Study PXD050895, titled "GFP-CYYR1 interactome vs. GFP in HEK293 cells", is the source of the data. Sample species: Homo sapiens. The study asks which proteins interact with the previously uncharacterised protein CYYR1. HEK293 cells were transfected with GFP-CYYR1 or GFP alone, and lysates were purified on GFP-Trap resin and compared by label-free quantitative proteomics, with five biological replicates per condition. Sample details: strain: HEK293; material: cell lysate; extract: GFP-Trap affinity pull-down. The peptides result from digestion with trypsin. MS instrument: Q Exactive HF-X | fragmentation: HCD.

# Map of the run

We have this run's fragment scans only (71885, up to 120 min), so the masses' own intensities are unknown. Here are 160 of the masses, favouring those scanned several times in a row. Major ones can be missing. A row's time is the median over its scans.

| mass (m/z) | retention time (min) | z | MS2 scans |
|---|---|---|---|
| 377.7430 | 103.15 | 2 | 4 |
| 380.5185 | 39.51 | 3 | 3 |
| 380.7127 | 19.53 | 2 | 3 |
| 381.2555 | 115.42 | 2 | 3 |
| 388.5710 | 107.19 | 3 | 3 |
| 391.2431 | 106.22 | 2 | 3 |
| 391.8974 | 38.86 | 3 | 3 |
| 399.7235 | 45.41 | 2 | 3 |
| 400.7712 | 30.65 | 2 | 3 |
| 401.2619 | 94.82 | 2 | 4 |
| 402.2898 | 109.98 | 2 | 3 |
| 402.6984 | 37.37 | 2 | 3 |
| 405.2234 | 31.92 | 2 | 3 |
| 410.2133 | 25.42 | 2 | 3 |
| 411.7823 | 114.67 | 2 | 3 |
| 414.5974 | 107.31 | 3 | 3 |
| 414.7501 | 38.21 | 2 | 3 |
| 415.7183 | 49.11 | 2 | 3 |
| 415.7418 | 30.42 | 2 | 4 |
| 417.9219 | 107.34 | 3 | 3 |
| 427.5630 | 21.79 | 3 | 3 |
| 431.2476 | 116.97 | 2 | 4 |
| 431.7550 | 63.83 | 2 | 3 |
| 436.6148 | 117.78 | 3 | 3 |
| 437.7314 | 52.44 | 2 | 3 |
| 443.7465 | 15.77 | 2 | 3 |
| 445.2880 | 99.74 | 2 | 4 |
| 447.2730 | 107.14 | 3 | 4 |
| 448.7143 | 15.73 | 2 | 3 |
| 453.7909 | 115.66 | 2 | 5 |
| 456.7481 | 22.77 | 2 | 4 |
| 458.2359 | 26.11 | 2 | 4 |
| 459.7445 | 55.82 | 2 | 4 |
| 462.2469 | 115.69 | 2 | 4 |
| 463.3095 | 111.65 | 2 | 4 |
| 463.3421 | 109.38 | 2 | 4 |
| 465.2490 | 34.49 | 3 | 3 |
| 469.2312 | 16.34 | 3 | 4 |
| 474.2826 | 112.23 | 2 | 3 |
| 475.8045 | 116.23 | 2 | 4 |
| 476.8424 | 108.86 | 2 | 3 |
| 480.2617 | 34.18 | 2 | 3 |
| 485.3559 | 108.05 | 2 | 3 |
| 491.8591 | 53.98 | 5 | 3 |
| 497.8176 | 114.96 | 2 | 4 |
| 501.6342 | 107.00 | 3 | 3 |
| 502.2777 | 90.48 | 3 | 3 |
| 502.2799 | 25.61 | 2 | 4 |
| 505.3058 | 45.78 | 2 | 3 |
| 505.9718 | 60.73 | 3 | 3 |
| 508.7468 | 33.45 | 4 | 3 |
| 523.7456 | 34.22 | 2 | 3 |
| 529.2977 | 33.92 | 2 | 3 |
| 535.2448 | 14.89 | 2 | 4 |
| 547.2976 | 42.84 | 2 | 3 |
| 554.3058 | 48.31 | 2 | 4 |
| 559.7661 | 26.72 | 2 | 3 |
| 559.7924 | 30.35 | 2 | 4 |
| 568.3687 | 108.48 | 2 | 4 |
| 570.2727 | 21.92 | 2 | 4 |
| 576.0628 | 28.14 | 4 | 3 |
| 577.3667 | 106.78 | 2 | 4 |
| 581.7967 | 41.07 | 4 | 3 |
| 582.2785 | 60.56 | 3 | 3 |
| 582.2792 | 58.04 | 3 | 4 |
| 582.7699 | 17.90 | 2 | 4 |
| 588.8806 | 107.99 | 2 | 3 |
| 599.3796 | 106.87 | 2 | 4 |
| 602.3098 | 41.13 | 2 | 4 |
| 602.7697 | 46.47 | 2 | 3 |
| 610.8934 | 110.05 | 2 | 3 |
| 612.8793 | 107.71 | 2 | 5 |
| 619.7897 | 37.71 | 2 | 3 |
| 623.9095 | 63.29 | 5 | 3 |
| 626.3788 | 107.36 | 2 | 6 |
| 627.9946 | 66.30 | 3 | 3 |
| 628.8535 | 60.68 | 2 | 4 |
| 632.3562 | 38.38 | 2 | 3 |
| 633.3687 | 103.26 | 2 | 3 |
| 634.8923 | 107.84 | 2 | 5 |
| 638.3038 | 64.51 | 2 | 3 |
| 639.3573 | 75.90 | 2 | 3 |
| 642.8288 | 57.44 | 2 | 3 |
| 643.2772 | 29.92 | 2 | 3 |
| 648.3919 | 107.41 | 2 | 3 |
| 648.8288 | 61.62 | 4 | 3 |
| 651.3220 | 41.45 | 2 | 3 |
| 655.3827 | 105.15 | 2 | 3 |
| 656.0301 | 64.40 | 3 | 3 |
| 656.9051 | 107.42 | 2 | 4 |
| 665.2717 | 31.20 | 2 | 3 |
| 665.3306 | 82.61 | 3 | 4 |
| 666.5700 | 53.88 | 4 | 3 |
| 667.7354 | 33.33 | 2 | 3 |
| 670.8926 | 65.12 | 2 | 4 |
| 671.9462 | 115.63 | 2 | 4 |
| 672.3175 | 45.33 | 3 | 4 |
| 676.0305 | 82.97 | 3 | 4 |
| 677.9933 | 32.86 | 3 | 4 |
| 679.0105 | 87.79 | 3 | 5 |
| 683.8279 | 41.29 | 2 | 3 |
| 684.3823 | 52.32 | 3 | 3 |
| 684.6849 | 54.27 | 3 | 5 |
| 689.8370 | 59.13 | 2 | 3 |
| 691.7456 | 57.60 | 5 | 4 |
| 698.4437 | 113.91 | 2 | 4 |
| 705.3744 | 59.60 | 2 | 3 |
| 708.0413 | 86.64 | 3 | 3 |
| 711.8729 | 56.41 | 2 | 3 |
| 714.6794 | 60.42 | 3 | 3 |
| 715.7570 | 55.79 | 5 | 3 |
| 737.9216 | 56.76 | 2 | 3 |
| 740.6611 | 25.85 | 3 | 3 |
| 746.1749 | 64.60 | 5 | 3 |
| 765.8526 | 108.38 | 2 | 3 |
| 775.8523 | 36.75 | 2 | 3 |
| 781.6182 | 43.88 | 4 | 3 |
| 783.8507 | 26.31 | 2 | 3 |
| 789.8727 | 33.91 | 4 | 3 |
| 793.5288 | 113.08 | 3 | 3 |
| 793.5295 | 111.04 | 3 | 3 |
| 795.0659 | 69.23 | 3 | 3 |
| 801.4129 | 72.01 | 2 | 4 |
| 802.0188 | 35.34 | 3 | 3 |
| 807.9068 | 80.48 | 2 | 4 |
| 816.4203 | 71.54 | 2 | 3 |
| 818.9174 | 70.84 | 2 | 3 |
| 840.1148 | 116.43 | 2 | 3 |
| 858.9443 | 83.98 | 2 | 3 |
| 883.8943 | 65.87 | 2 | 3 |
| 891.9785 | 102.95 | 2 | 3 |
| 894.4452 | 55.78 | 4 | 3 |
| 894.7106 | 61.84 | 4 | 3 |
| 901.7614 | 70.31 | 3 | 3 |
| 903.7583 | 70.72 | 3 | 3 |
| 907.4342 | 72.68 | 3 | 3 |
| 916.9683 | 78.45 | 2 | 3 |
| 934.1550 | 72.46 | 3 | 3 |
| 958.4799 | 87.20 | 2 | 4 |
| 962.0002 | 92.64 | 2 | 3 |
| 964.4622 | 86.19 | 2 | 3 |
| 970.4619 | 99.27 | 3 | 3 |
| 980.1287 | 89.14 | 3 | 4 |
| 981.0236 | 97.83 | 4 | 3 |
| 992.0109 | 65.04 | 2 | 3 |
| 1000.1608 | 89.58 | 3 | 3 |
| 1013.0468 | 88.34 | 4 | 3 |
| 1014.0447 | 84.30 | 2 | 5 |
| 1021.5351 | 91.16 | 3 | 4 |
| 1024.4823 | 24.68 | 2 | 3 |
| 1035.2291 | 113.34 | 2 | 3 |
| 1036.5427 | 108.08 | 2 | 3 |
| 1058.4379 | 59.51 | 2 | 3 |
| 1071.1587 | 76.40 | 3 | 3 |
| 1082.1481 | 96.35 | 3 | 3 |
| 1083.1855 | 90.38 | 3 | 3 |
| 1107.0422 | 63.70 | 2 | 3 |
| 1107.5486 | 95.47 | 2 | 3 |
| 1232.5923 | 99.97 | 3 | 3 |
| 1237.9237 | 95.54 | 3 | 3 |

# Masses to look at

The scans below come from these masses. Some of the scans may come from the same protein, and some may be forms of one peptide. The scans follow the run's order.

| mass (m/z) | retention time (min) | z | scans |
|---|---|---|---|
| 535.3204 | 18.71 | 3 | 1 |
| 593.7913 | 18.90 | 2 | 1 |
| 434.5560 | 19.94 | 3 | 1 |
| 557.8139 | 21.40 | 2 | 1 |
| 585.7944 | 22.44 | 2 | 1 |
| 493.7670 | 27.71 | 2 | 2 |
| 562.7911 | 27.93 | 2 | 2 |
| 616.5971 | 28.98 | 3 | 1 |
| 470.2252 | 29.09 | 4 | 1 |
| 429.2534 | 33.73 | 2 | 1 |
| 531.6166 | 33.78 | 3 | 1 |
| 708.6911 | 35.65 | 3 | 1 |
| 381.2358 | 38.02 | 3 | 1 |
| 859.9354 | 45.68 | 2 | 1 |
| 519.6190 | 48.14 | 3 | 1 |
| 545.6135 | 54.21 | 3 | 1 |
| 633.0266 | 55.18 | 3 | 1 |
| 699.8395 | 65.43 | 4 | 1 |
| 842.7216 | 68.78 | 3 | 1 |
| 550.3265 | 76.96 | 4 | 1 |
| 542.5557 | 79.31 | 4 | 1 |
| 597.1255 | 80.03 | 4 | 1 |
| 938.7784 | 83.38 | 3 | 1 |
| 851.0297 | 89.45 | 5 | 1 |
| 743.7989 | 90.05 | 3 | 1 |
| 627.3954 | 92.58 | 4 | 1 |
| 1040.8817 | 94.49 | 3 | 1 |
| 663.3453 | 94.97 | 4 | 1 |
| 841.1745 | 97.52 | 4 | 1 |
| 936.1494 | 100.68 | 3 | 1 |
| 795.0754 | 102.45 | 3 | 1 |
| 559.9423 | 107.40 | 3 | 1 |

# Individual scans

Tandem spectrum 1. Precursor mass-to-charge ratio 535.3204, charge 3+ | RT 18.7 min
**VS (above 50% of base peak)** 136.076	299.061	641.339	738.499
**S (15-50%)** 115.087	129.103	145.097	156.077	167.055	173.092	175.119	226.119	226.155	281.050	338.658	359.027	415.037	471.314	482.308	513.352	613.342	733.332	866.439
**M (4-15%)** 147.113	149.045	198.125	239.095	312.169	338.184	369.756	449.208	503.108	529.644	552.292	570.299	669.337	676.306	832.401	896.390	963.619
Sequence: RAPASSAPQPKPLKR (confidence 0.90)
Protein: Leucine-rich repeat-containing protein 41 (LRRC41, Q15345)
Ion assignments:
175.119: y1
513.352: y4
738.499: y6
369.756: y6++
963.619: y8
482.308: y8++
570.299: b6
641.339: b7
866.439: b9
552.292: b6-H2O
312.169: b7-H2O++
613.342: a7
529.644: prec-NH3+++

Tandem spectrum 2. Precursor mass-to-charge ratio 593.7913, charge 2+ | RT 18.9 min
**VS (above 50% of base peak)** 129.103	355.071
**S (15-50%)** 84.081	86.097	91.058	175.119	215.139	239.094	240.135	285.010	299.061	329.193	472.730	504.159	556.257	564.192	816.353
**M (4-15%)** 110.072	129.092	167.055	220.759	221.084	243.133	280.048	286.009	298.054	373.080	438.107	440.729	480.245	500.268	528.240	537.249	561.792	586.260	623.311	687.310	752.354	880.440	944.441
Sequence: LEKETTM[Oxidation]YR (confidence 0.99)
Protein: Alpha-taxilin (TXLNA, P40222)
Ion assignments:
175.119: y1
586.260: y4
687.310: y5
816.353: y6
944.441: y7
472.730: y7++
537.249: y8++
243.133: b2
500.268: b4
623.311: y5-CH4SO
752.354: y6-CH4SO
440.729: y7-CH4SO++
528.240: y8-H2O++
215.139: a2
561.792: prec-CH4SO++
84.081: immonium K-NH3
86.097: immonium L/I

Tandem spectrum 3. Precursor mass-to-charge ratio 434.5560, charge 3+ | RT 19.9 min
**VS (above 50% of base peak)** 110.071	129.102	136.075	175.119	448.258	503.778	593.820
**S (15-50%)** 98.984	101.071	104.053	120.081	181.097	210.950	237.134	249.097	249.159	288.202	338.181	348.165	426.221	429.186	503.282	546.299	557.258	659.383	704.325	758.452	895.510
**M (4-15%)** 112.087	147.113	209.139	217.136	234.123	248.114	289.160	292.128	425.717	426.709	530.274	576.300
Sequence: KQNVQFMHNR (confidence 0.99)
Protein: Ubiquitin carboxyl-terminal hydrolase 9X (USP9X, Q93008)
Ion assignments:
175.119: y1
289.160: y2
426.221: y3
557.258: y4
704.325: y5
101.071: immonium Q
104.053: immonium M
110.071: immonium H
112.087: immonium R-NH3
120.081: immonium F
Another precursor seems to contribute: IYQHVINKER, charge 3, m/z 433.91; its peaks: y4 546.299, y5 659.383, y6 758.452, y7 895.510

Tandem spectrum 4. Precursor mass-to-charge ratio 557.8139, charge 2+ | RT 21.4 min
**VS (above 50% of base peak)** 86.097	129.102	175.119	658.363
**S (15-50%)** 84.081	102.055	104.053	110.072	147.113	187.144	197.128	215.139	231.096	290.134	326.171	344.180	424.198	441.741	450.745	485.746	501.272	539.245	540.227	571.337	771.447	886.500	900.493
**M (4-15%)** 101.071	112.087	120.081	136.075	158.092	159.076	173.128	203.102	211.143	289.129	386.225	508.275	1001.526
Sequence: LTELSGNPRK (confidence 0.99)
Protein: General transcription factor IIH subunit 2-like protein (GTF2H2C, Q6P1K8) (or a close relative)
Ion assignments:
147.113: y1
571.337: y5
658.363: y6
771.447: y7
386.225: y7++
900.493: y8
450.745: y8++
1001.526: y9
501.272: y9++
215.139: b2
344.180: b3
129.102: y1-H2O
441.741: y8-H2O++
197.128: b2-H2O
326.171: b3-H2O
187.144: a2
203.102: TE-CO internal
231.096: TE internal
84.081: immonium K-NH3
86.097: immonium L/I
102.055: immonium E
112.087: immonium R-NH3

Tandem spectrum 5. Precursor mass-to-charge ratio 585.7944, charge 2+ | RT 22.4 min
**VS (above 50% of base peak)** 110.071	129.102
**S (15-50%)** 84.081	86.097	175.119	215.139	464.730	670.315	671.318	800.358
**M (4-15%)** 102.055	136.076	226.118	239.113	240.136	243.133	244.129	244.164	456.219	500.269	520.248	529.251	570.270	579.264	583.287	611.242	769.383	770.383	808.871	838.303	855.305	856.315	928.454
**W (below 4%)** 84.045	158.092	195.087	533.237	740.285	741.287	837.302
Relative to scan 2, this peptide measures about 15.99 Da lighter. Recurring here: that scan's b2, b4 and y1. Shifted by that mass, divided by the ion's charge: scan 2's y4 to 570.270, y5 to 671.318, y6 to 800.358, y7 to 928.454, y7++ to 464.730.
Sequence: LEKETTMYR (confidence 0.99)
Protein: Alpha-taxilin (TXLNA, P40222)
Ion assignments:
175.119: y1
570.270: y4
671.318: y5
800.358: y6
928.454: y7
464.730: y7++
529.251: y8++
243.133: b2
500.269: b4
158.092: y1-NH3
456.219: y7-NH3++
520.248: y8-H2O++
215.139: a2
84.045: immonium E-H2O
84.081: immonium K-NH3
86.097: immonium L/I
102.055: immonium E
136.076: immonium Y
Another precursor seems to contribute: HTENEEDKVSSSSFR, charge 3, m/z 584.60; its peaks: b2 239.113, y5 583.287, b5 611.242, y6 670.315, b6 740.285, y7 769.383, b7 855.305

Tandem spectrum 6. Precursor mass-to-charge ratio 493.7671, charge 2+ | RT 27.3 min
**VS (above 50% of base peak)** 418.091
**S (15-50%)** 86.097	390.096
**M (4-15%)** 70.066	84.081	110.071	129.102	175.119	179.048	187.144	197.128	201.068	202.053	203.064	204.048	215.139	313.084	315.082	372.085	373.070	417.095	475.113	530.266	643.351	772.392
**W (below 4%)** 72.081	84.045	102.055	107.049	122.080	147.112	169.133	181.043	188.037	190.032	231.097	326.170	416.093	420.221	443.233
Relative to scan 4, this peptide measures about 128.09 Da lighter. The peaks in common include that scan's b2. Shifted by that mass: that scan's y5 to 443.233 (y4 here), y6 to 530.266 (y5 here), y7 to 643.351 (y6 here), y8 to 772.392 (y7 here).
Sequence: LTELSGNPR (confidence 0.99)
Protein: General transcription factor IIH subunit 2-like protein (GTF2H2C, Q6P1K8) (or a close relative)
Ion assignments:
175.119: y1
443.233: y4
530.266: y5
643.351: y6
772.392: y7
215.139: b2
197.128: b2-H2O
326.170: b3-H2O
187.144: a2
70.066: immonium P
84.045: immonium E-H2O
86.097: immonium L/I
102.055: immonium E

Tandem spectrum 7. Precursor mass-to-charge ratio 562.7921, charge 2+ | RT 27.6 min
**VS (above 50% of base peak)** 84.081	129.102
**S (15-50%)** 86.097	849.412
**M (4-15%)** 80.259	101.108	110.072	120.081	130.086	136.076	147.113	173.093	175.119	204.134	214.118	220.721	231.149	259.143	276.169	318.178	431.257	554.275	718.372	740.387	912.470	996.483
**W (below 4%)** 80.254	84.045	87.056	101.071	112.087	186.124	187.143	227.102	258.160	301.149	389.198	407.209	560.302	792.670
Sequence: KFMGTELNGK (confidence 0.99)
Protein: D-3-phosphoglycerate dehydrogenase (PHGDH, O43175)
Ion assignments:
147.113: y1
204.134: y2
318.178: y3
431.257: y4
560.302: y5
718.372: y7
849.412: y8
996.483: y9
276.169: b2
407.209: b3
129.102: y1-H2O
130.086: y1-NH3
186.124: y2-H2O
301.149: y3-NH3
258.160: b2-H2O
259.143: b2-NH3
389.198: b3-H2O
101.108: a1
554.275: prec-NH3++
84.045: immonium E-H2O
84.081: immonium K-NH3
86.097: immonium L/I
87.056: immonium N
120.081: immonium F

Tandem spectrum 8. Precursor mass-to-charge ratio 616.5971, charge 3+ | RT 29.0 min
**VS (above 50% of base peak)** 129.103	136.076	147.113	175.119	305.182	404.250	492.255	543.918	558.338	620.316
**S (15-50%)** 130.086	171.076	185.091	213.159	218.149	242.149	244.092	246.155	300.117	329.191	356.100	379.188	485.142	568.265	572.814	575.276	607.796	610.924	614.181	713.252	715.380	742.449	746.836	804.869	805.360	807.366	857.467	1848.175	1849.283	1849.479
Sequence: DCHEEVYAGSHQYPGR (confidence 0.99)
Protein: Golgi resident protein GCP60 (ACBD3, Q9H3P7)
Ion assignments:
175.119: y1
329.191: y3
492.255: y4
620.316: y5
379.188: y6++
568.265: y10++
746.836: y13++
543.918: y14+++
356.100: b3
485.142: b4
614.181: b5
713.252: b6
610.924: prec-NH3+++
136.076: immonium Y

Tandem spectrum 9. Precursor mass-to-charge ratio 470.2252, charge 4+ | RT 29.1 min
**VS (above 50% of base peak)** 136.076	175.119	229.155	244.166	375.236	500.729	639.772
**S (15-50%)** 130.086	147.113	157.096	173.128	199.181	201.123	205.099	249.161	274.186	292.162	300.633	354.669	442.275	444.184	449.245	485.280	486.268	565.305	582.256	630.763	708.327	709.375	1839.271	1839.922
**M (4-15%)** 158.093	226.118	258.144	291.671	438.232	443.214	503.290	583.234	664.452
Sequence: LYARDHEDYDPQTVR (confidence 0.99)
Protein: Ubiquitin carboxyl-terminal hydrolase 9X (USP9X, Q93008)
Ion assignments:
175.119: y1
274.186: y2
375.236: y3
503.290: y4
443.214: b7++
500.729: b8++
582.256: b9++
639.772: b10++
158.093: y1-NH3
485.280: y4-H2O
486.268: y4-NH3
291.671: y5-H2O++
292.162: y5-NH3++
630.763: b10-H2O++
249.161: a2
173.128: TV-CO internal
201.123: TV internal
226.118: PQ internal
136.076: immonium Y

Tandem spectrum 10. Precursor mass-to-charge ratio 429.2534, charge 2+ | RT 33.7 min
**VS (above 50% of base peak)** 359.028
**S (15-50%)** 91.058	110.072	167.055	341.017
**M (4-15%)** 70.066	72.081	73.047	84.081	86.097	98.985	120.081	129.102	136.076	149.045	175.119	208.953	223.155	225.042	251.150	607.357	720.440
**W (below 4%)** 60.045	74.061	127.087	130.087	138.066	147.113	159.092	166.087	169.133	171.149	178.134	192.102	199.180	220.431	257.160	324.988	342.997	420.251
Sequence: HLSFVVR (confidence 0.98)
Protein: Ubiquitin carboxyl-terminal hydrolase 9X (USP9X, Q93008)
Ion assignments:
175.119: y1
607.357: y5
720.440: y6
251.150: b2
257.160: y2-NH3
223.155: a2
420.251: prec-H2O++
60.045: immonium S
72.081: immonium V
86.097: immonium L/I
110.072: immonium H
120.081: immonium F

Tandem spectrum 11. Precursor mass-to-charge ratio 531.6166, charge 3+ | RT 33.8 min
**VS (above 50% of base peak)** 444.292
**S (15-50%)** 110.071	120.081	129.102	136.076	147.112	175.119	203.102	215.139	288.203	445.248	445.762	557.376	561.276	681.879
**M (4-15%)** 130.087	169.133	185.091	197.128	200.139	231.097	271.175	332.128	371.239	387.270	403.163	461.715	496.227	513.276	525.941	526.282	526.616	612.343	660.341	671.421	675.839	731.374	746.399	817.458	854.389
Sequence: TEDRKEYNIGVLR (confidence 0.99)
Protein: Ubiquitin carboxyl-terminal hydrolase 9X (USP9X, Q93008) (or a close relative)
Ion assignments:
175.119: y1
288.203: y2
387.270: y3
444.292: y4
557.376: y5
671.421: y6
681.879: y11++
746.399: y12++
231.097: b2
461.715: b7++
271.175: y2-NH3
817.458: y7-NH3
203.102: a2
525.941: prec-NH3+++
136.076: immonium Y

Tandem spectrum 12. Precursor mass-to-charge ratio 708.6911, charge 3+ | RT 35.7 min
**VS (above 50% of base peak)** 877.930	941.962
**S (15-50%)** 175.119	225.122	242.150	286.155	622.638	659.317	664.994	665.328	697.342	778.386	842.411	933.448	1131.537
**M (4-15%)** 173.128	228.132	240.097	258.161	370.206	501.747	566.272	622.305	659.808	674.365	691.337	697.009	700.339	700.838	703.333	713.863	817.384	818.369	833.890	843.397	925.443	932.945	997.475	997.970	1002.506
Sequence: LQQAQEMLKEAEERHQR (confidence 0.99)
Protein: Alpha-taxilin (TXLNA, P40222)
Ion assignments:
175.119: y1
925.443: y7
713.863: y11++
778.386: y12++
842.411: y13++
877.930: y14++
941.962: y15++
242.150: b2
370.206: b3
700.339: b12++
286.155: y2-NH3
833.890: y13-NH3++
932.945: y15-H2O++
933.448: y15-NH3++
997.475: y16-NH3++
225.122: b2-NH3
691.337: b12-H2O++
700.838: b12++ iso1
997.970: y16-NH3++ iso1

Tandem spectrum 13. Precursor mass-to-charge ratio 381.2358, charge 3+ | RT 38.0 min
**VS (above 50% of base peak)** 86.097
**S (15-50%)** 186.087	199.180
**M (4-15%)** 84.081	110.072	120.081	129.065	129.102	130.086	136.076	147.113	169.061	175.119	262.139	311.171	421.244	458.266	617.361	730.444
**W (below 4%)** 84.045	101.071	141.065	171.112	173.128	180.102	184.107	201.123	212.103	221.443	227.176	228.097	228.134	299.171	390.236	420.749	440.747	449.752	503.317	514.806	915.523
Sequence: LIGQLNLKDK (confidence 0.99)
Protein: Ubiquitin carboxyl-terminal hydrolase 9X (USP9X, Q93008) (or a close relative)
Ion assignments:
147.113: y1
262.139: y2
390.236: y3
503.317: y4
617.361: y5
730.444: y6
915.523: y8
458.266: y8++
514.806: y9++
227.176: b2
129.102: y1-H2O
130.086: y1-NH3
420.749: y7-H2O++
421.244: y7-NH3++
449.752: y8-NH3++
199.180: a2
171.112: IG internal
186.087: GQ internal
228.134: LN internal
299.171: IGQ internal
84.045: immonium Q-NH3
84.081: immonium K-NH3
86.097: immonium L/I
101.071: immonium Q

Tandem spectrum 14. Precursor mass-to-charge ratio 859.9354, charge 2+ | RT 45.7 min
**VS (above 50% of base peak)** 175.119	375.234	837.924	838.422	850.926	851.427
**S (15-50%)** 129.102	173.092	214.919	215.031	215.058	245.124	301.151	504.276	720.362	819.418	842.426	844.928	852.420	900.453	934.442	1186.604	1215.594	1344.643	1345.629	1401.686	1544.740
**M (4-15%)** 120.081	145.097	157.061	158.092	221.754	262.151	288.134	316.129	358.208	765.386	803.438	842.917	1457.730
Sequence: TAQSGALRDVSEELSR (confidence 0.99)
Protein: Alpha-taxilin (TXLNA, P40222)
Ion assignments:
175.119: y1
262.151: y2
375.234: y3
504.276: y4
720.362: y6
819.418: y7
934.442: y8
173.092: b2
301.151: b3
900.453: b9
1215.594: b12
1344.643: b13
1457.730: b14
1544.740: b15
158.092: y1-NH3
245.124: y2-NH3
358.208: y3-NH3
1186.604: y10-NH3
1401.686: y13-NH3
765.386: y14-NH3++
145.097: a2
850.926: prec-H2O++
851.427: prec-NH3++

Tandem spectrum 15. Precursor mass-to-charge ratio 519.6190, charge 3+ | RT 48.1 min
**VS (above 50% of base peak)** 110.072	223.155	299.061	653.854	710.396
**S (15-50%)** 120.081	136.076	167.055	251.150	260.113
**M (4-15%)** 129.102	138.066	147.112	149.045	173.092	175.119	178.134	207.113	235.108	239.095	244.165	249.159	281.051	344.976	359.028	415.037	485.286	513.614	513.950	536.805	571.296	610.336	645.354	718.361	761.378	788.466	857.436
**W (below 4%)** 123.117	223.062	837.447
Sequence: HLSFVVRFPNQGR (confidence 0.99)
Protein: Ubiquitin carboxyl-terminal hydrolase 9X (USP9X, Q93008)
Ion assignments:
175.119: y1
571.296: y5
718.361: y6
536.805: y9++
610.336: y10++
653.854: y11++
710.396: y12++
251.150: b2
857.436: y7-NH3
223.155: a2
513.614: prec-H2O+++
207.113: SF-CO internal
235.108: SF internal
110.072: immonium H
120.081: immonium F
513.950: prec-H2O+++ iso1

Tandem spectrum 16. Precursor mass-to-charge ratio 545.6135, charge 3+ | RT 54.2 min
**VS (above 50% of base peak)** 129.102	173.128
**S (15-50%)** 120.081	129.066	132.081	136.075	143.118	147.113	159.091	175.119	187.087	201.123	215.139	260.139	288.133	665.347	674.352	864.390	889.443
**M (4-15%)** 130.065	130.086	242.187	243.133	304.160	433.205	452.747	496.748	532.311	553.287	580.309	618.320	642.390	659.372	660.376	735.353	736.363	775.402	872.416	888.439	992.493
Sequence: TWEILKEDESGSLK (confidence 0.90)
Protein: General transcription factor IIH subunit 2-like protein (GTF2H2C, Q6P1K8) (or a close relative)
Ion assignments:
147.113: y1
735.353: y7
864.390: y8
992.493: y9
496.748: y9++
553.287: y10++
674.352: y12++
288.133: b2
129.102: y1-H2O
130.086: y1-NH3
242.187: y2-H2O
665.347: y12-H2O++
260.139: a2
159.091: immonium W

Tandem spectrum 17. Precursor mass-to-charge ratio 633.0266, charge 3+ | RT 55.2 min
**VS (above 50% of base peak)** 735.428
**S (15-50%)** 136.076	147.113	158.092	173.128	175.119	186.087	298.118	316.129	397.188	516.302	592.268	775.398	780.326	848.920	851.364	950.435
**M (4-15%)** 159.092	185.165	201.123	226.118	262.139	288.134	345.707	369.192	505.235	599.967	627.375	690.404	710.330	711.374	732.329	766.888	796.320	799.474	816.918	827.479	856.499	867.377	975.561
Sequence: NANKPLLDEIVPVYRR (confidence 0.90)
Protein: Golgi resident protein GCP60 (ACBD3, Q9H3P7)
Ion assignments:
175.119: y1
690.404: y5
345.707: y5++
516.302: y8++
735.428: y12++
799.474: y13++
856.499: y14++
186.087: b2
158.092: a2
136.076: immonium Y

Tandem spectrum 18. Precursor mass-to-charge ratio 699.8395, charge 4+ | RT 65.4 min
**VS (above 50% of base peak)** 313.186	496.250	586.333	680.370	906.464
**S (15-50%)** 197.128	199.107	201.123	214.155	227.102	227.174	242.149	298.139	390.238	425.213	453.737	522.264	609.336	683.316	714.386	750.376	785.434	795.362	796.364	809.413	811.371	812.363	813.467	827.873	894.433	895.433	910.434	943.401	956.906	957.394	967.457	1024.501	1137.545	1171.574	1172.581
Sequence: EVTSHFQVTLNDIQLQMEQHNER (confidence 0.60)
Protein: Alpha-taxilin (TXLNA, P40222), if the peptide is right
Ion assignments:
683.316: y5
812.363: y6
943.401: y7
827.873: y13++
811.371: b7-H2O
910.434: b8-H2O
201.123: a2
Another precursor seems to contribute: ILYIVASDPYSR, charge 2, m/z 698.88; its peaks: b2 227.174, b3 390.238, y3 425.213, y4 522.264, y7 795.362, y8 894.433

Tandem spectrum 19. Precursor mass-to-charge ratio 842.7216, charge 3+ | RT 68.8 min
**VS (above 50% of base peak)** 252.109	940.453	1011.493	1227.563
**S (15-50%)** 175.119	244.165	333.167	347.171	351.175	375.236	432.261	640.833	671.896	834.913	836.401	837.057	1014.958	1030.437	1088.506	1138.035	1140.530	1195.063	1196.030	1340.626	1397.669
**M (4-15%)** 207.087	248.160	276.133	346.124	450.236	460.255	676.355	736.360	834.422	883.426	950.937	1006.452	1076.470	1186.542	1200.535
Sequence: HNVFQNDEFDVFSRDSVDLSR (confidence 0.90)
Protein: Activating signal cointegrator 1 complex subunit 2 (ASCC2, Q9H1I8)
Ion assignments:
175.119: y1
375.236: y3
676.355: y6
640.833: y11++
836.401: y14++
950.937: y16++
1014.958: y17++
1088.506: y18++
1138.035: y19++
1195.063: y20++
252.109: b2
351.175: b3
1076.470: b18++
1006.452: y17-NH3++
1186.542: y20-NH3++
333.167: b3-H2O
837.057: prec-NH3+++
276.133: FQ internal

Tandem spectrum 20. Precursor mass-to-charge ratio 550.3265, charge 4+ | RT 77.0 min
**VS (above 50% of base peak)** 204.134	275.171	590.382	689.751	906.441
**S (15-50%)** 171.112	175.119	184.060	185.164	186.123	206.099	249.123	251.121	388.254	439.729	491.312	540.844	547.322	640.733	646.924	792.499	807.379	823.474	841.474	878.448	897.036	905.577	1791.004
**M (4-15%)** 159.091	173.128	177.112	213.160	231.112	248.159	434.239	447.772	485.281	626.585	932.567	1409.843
Sequence: MFLRGDSVIVVLRNPLIAGK (confidence 0.99)
Protein: Small nuclear ribonucleoprotein Sm D2 (SNRPD2, P62316)
Ion assignments:
204.134: y2
275.171: y3
388.254: y4
491.312: y9++
540.844: y10++
590.382: y11++
646.924: y12++
640.733: y18+++
689.751: y19+++
807.379: b7
906.441: b8
186.123: y2-H2O
251.121: a2
878.448: a8
185.164: VI-CO internal
213.160: VI internal

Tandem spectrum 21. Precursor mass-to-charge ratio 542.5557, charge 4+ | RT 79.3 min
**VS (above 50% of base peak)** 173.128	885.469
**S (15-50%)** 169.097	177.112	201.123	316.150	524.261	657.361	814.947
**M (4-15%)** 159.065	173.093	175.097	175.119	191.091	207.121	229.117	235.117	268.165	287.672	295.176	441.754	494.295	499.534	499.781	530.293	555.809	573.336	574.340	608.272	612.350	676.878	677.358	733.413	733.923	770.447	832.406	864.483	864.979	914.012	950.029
Sequence: TAPAVVYIEILDRHPFLGR (confidence 0.99)
Protein: Serine protease HTRA2, mitochondrial (HTRA2, O43464)
Ion assignments:
175.119: y1
295.176: y5++
441.754: y7++
555.809: y9++
612.350: y10++
676.878: y11++
733.413: y12++
814.947: y13++
864.483: y14++
914.012: y15++
499.534: y17++++
173.093: b2
499.781: y17++++ iso1
864.979: y14++ iso1

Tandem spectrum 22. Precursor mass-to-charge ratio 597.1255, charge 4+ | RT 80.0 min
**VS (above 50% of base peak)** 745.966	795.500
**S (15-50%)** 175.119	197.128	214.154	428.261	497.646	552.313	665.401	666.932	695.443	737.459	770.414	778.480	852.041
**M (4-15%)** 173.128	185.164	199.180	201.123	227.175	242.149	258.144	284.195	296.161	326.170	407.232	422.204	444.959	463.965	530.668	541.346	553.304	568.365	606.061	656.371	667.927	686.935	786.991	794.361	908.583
Sequence: QLASGLLLVTGPLVLNRVPLRR (confidence 0.90)
Protein: Large ribosomal subunit protein eL6 (RPL6, Q02878)
Ion assignments:
175.119: y1
666.932: y11++
444.959: y11+++
695.443: y12++
463.965: y12+++
745.966: y13++
497.646: y13+++
795.500: y14++
530.668: y14+++
852.041: y15++
568.365: y15+++
908.583: y16++
606.061: y16+++
242.149: b2
686.935: y12-NH3++
737.459: y13-NH3++
786.991: y14-NH3++
296.161: b3-NH3
552.313: b6-H2O
665.401: b7-H2O
778.480: b8-H2O
214.154: a2
173.128: VT-CO internal
197.128: VP internal
199.180: LL-CO internal
201.123: VT internal
227.175: LL internal
258.144: SGL internal
284.195: GLL internal

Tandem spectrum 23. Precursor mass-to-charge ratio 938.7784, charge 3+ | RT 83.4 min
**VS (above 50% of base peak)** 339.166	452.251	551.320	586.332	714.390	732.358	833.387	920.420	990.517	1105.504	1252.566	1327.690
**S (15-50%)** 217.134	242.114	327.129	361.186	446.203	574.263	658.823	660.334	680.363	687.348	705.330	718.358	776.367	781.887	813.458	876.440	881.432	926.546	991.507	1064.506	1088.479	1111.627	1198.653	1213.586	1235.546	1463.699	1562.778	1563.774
Sequence: SGPFGQVFRPDNFIFGQCGAGNNWAK (confidence 0.90)
Protein: Tubulin beta-8 chain (TUBB8, Q3ZCM7)
Ion assignments:
920.420: y9
1105.504: y11
1252.566: y12
1213.586: y22++
242.114: b3
446.203: b5
574.263: b6
1562.778: b14
781.887: b14++
1088.479: y11-NH3
1235.546: y12-NH3
327.129: PDN internal
1563.774: b14 iso1

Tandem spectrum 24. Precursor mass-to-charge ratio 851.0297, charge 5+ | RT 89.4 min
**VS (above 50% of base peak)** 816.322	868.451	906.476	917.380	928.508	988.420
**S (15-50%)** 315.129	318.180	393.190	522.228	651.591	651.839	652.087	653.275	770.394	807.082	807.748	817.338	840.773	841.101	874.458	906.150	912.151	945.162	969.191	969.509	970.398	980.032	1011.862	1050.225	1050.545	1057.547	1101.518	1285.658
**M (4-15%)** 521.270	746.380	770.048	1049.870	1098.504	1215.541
Sequence: SPHVFYRHDLINQLQHNHALVTLVAENLATYMESMR selected as M+3 (confidence 0.40); alternatively SPHVFYRHDLIN[Deamidated]QLQHNHALVTLVAENLATYMESMR selected as M+2 (confidence 0.20); alternatively SPHVFYRHDLINQLQHN[Deamidated]HALVTLVAENLATYMESMR selected as M+2 (confidence 0.15)
The extra dalton could be deamidation or an isotope peak.
Protein: Ubiquitin carboxyl-terminal hydrolase 9X (USP9X, Q93008), if the peptide is right
Ion assignments, assuming the first:
393.190: y3
522.228: y4
653.275: y5
816.322: y6
917.380: y7
988.420: y8
1101.518: y9
1215.541: y10
1050.545: b17++
746.380: b18+++
770.048: b19+++
807.748: b20+++
840.773: b21+++
874.458: b22+++
912.151: b23+++
945.162: b24+++
1011.862: b26+++
1049.870: b27+++
970.398: y8-H2O
315.129: AEN internal
841.101: b21+++ iso1

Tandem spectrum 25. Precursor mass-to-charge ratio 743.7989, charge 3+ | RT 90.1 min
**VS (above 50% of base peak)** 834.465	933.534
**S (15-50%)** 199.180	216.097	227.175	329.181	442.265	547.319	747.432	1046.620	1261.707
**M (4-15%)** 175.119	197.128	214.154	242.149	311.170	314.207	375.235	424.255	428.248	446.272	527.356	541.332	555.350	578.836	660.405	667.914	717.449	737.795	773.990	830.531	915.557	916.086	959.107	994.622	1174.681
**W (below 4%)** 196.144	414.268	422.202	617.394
Relative to scan 22, the neutral mass is about 156.10 Da lighter. Recurring here: that scan's b2 and y1. Moved by the same mass, divided by the ion's charge: that scan's y12++ to 617.394 (y11++ here), y13++ to 667.914 (y12++ here), y14++ to 717.449 (y13++ here), y15++ to 773.990 (y14++ here), y16++ to 830.531 (y15++ here).
Sequence: QLASGLLLVTGPLVLNRVPLR (confidence 0.90)
Protein: Large ribosomal subunit protein eL6 (RPL6, Q02878)
Ion assignments:
175.119: y1
617.394: y11++
667.914: y12++
717.449: y13++
773.990: y14++
830.531: y15++
959.107: y18++
994.622: y19++
242.149: b2
214.154: a2
737.795: prec-H2O+++
Another precursor seems to contribute: LISQIVSSITASLR, charge 2, m/z 744.44; its peaks: b2 227.175, b3 314.207, y3 375.235, b4 442.265, y4 446.272, y5 547.319, b5 555.350, y6 660.405, y7 747.432, y8 834.465, y9 933.534, y10 1046.620, y11 1174.681, y12 1261.707

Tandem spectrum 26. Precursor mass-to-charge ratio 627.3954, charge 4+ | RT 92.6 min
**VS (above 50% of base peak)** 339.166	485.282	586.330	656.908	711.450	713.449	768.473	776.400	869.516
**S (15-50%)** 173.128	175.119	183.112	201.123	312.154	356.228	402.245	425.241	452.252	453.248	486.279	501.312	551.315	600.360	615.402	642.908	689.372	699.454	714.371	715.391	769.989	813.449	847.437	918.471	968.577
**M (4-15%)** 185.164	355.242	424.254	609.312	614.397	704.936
Sequence: RVVFLKQLASGLLLVTGPLVLNR (confidence 0.99)
Protein: Large ribosomal subunit protein eL6 (RPL6, Q02878)
Ion assignments:
175.119: y1
402.245: y3
501.312: y4
614.397: y5
711.450: y6
356.228: y6++
768.473: y7
869.516: y8
968.577: y9
355.242: b3
615.402: b5
600.360: b11++
656.908: b12++
713.449: b13++
769.989: b14++
485.282: b4-NH3
704.936: b13-NH3++
173.128: VT-CO internal
183.112: VT-H2O internal
201.123: VT internal

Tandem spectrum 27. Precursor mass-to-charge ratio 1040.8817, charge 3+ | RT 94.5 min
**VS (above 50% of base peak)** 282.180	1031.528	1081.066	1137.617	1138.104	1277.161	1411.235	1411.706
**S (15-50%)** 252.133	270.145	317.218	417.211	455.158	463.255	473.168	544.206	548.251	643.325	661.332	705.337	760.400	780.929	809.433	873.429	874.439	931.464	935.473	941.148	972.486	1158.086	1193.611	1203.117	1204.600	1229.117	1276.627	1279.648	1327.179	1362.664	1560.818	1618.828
Sequence: LSVPATFMLVSLDEGPGPPIKYQYAELGK (confidence 0.90)
Protein: Ubiquitin carboxyl-terminal hydrolase 9X (USP9X, Q93008)
Ion assignments:
317.218: y3
780.929: y14++
809.433: y15++
931.464: y17++
1031.528: y19++
1081.066: y20++
1137.617: y21++
1203.117: y22++
1327.179: y24++
1411.235: y26++
941.148: y26+++
1560.818: b15
282.180: b3-H2O
252.133: PGP internal
270.145: PAT internal
417.211: PATF internal
548.251: PATFM internal

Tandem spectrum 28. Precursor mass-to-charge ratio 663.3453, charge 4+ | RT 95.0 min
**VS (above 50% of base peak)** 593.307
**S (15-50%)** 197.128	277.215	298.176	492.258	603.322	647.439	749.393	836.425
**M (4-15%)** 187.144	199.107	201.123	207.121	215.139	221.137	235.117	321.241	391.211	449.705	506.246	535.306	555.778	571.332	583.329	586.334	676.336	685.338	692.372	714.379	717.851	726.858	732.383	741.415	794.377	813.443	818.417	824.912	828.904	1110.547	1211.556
Sequence: LPTPTYGDLNHLVSATMSGVTTCLR selected as M+3 (confidence 0.80); alternatively LPTPTYGDLN[Deamidated]HLVSATMSGVTTCLR selected as M+2 (confidence 0.05)
The extra dalton could be deamidation or an isotope peak.
Protein: Tubulin beta-8 chain (TUBB8, Q3ZCM7) (or a close relative)
Ion assignments, assuming the first:
391.211: y3
492.258: y4
593.307: y5
692.372: y6
749.393: y7
836.425: y8
818.417: y8-H2O
199.107: PT internal
201.123: VT internal

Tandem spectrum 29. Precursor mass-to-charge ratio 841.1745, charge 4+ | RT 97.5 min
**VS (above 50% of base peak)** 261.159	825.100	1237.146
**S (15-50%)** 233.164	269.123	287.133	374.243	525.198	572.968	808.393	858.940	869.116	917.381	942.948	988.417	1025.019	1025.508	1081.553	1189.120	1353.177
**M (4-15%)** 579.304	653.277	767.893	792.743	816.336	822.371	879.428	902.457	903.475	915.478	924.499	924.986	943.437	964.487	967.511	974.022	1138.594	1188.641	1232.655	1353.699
Sequence: HDLINQLQHNHALVTLVAENLATYMESMR (confidence 0.90)
Protein: Ubiquitin carboxyl-terminal hydrolase 9X (USP9X, Q93008)
Ion assignments:
653.277: y5
816.336: y6
917.381: y7
988.417: y8
767.893: b13++
924.499: b16++
974.022: b17++
1081.553: b9-H2O
858.940: b15-H2O++
915.478: b16-H2O++

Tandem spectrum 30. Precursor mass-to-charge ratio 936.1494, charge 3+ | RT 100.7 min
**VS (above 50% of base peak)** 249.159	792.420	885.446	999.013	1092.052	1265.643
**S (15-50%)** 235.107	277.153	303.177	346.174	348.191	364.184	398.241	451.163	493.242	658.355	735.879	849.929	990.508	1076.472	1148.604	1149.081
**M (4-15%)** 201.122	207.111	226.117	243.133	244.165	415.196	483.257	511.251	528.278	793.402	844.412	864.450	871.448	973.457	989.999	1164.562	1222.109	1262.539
Sequence: YISFLWQVADLGSSLNMPPLRDGAR (confidence 0.90)
Protein: Ubiquitin carboxyl-terminal hydrolase 9X (USP9X, Q93008)
Ion assignments:
303.177: y3
735.879: y14++
792.420: y15++
849.929: y16++
885.446: y17++
999.013: y19++
1092.052: y20++
1148.604: y21++
1222.109: y22++
1265.643: y23++
277.153: b2
364.184: b3
511.251: b4
989.999: y19-H2O++
990.508: y19-NH3++
346.174: b3-H2O
493.242: b4-H2O
249.159: a2
483.257: a4
201.122: IS internal
207.111: SF-CO internal
235.107: SF internal
348.191: ISF internal

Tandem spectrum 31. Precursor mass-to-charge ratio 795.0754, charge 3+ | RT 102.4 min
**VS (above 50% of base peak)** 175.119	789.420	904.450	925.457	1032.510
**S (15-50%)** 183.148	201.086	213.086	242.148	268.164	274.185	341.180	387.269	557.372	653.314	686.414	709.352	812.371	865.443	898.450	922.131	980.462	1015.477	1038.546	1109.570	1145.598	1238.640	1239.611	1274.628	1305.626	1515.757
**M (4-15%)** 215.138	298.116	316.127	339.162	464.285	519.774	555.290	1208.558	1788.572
Sequence: [Gln->pyro-Glu]-QNLSKEELIAELQDCEGLIVR (confidence 0.99)
Protein: D-3-phosphoglycerate dehydrogenase (PHGDH, O43175)
Ion assignments:
175.119: y1
274.185: y2
387.269: y3
557.372: y5
686.414: y6
789.420: y7
904.450: y8
1032.510: y9
1145.598: y10
1274.628: y11
339.162: b3
812.371: b7
925.457: b8
1038.546: b9
519.774: b9++
1109.570: b10
555.290: b10++
1015.477: y9-NH3
201.086: AE internal
242.148: LQ internal

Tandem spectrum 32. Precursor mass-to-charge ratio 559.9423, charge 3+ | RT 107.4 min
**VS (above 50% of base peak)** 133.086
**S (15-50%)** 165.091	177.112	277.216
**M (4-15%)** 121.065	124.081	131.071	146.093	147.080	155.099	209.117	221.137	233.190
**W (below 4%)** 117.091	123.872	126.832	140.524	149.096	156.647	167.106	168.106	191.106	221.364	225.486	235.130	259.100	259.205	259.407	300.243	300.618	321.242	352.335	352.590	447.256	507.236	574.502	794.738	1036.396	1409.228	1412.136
Sequence: unknown

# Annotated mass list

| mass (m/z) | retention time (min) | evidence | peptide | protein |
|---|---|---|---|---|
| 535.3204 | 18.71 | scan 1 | RAPASSAPQPKPLKR | LRRC41 |
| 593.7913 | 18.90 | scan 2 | LEKETTM[Oxidation]YR | TXLNA |
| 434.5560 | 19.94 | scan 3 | KQNVQFMHNR | USP9X |
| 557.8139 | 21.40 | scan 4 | LTELSGNPRK | GTF2H2C (or a close relative) |
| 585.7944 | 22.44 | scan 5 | LEKETTMYR | TXLNA |
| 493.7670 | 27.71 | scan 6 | LTELSGNPR | GTF2H2C (or a close relative) |
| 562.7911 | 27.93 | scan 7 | KFMGTELNGK | PHGDH |
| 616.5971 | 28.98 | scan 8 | DCHEEVYAGSHQYPGR | ACBD3 |
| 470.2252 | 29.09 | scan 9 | LYARDHEDYDPQTVR | USP9X |
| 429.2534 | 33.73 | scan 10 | HLSFVVR | USP9X |
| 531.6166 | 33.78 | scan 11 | TEDRKEYNIGVLR | USP9X (or a close relative) |
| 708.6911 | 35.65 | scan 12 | LQQAQEMLKEAEERHQR | TXLNA |
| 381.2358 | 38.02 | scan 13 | LIGQLNLKDK | USP9X (or a close relative) |
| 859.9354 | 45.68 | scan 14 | TAQSGALRDVSEELSR | TXLNA |
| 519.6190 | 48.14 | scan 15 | HLSFVVRFPNQGR | USP9X |
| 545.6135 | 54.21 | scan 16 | TWEILKEDESGSLK | GTF2H2C (or a close relative) |
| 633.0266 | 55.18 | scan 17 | NANKPLLDEIVPVYRR | ACBD3 |
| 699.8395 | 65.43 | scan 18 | EVTSHFQVTLNDIQLQMEQHNER (uncertain) | TXLNA, if the peptide is right |
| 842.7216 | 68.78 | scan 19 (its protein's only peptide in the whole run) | HNVFQNDEFDVFSRDSVDLSR | ASCC2 (rests on one peptide) |
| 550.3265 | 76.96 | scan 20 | MFLRGDSVIVVLRNPLIAGK | SNRPD2 |
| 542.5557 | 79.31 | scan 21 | TAPAVVYIEILDRHPFLGR | HTRA2 |
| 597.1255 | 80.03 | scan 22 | QLASGLLLVTGPLVLNRVPLRR | RPL6 |
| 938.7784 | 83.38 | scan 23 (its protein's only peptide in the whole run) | SGPFGQVFRPDNFIFGQCGAGNNWAK | TUBB8 (rests on one peptide) |
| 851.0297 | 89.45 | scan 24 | SPHVFYRHDLINQLQHNHALVTLVAENLATYMESMR selected as M+3 (only a guess) | USP9X, if the peptide is right |
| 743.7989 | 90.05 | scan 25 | QLASGLLLVTGPLVLNRVPLR | RPL6 |
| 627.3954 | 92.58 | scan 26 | RVVFLKQLASGLLLVTGPLVLNR | RPL6 |
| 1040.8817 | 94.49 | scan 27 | LSVPATFMLVSLDEGPGPPIKYQYAELGK | USP9X |
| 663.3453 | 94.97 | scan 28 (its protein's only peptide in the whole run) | LPTPTYGDLNHLVSATMSGVTTCLR selected as M+3 (uncertain) | TUBB8 (or a close relative) (rests on one peptide) |
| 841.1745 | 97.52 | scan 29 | HDLINQLQHNHALVTLVAENLATYMESMR | USP9X |
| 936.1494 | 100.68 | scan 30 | YISFLWQVADLGSSLNMPPLRDGAR | USP9X |
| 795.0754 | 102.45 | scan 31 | [Gln->pyro-Glu]-QNLSKEELIAELQDCEGLIVR | PHGDH |
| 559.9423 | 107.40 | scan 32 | unknown | - |

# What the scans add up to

- Scans 2, 5, 12 and 14: 3 peptides of Alpha-taxilin (TXLNA, P40222). These scans cover residues 62-77, 341-357 and 425-433 of its 546 residues. Scan 18 may belong here too.
- Scans 3, 9, 10, 11, 13, 15, 27, 29 and 30: 9 peptides of Ubiquitin carboxyl-terminal hydrolase 9X (USP9X, Q93008). These scans cover residues 600-643, 885-897, 949-958, 1017-1041, 1633-1645, 1993-2002 and 2199-2227 of its 2554 residues. 2 of the peptides could also come from a close relative. Scan 24 may belong here too.
- Scans 4, 6 and 16: 3 peptides of General transcription factor IIH subunit 2-like protein (GTF2H2C, Q6P1K8). These scans cover residues 18-31 and 117-126 of its 395 residues. Each could also come from a close relative.
- Scans 7 and 31: 2 peptides of D-3-phosphoglycerate dehydrogenase (PHGDH, O43175). These scans cover residues 34-54 and 137-146 of its 533 residues.
- Scans 8 and 17: 2 peptides of Golgi resident protein GCP60 (ACBD3, Q9H3P7). These scans cover residues 470-501 of its 528 residues.
- Scans 22, 25 and 26: 3 peptides of Large ribosomal subunit protein eL6 (RPL6, Q02878). These scans cover residues 161-188 of its 288 residues.
- Scans 23 and 28: 2 peptides of Tubulin beta-8 chain (TUBB8, Q3ZCM7). These scans cover residues 78-103 and 217-241 of its 444 residues. 1 of the peptides could also come from a close relative.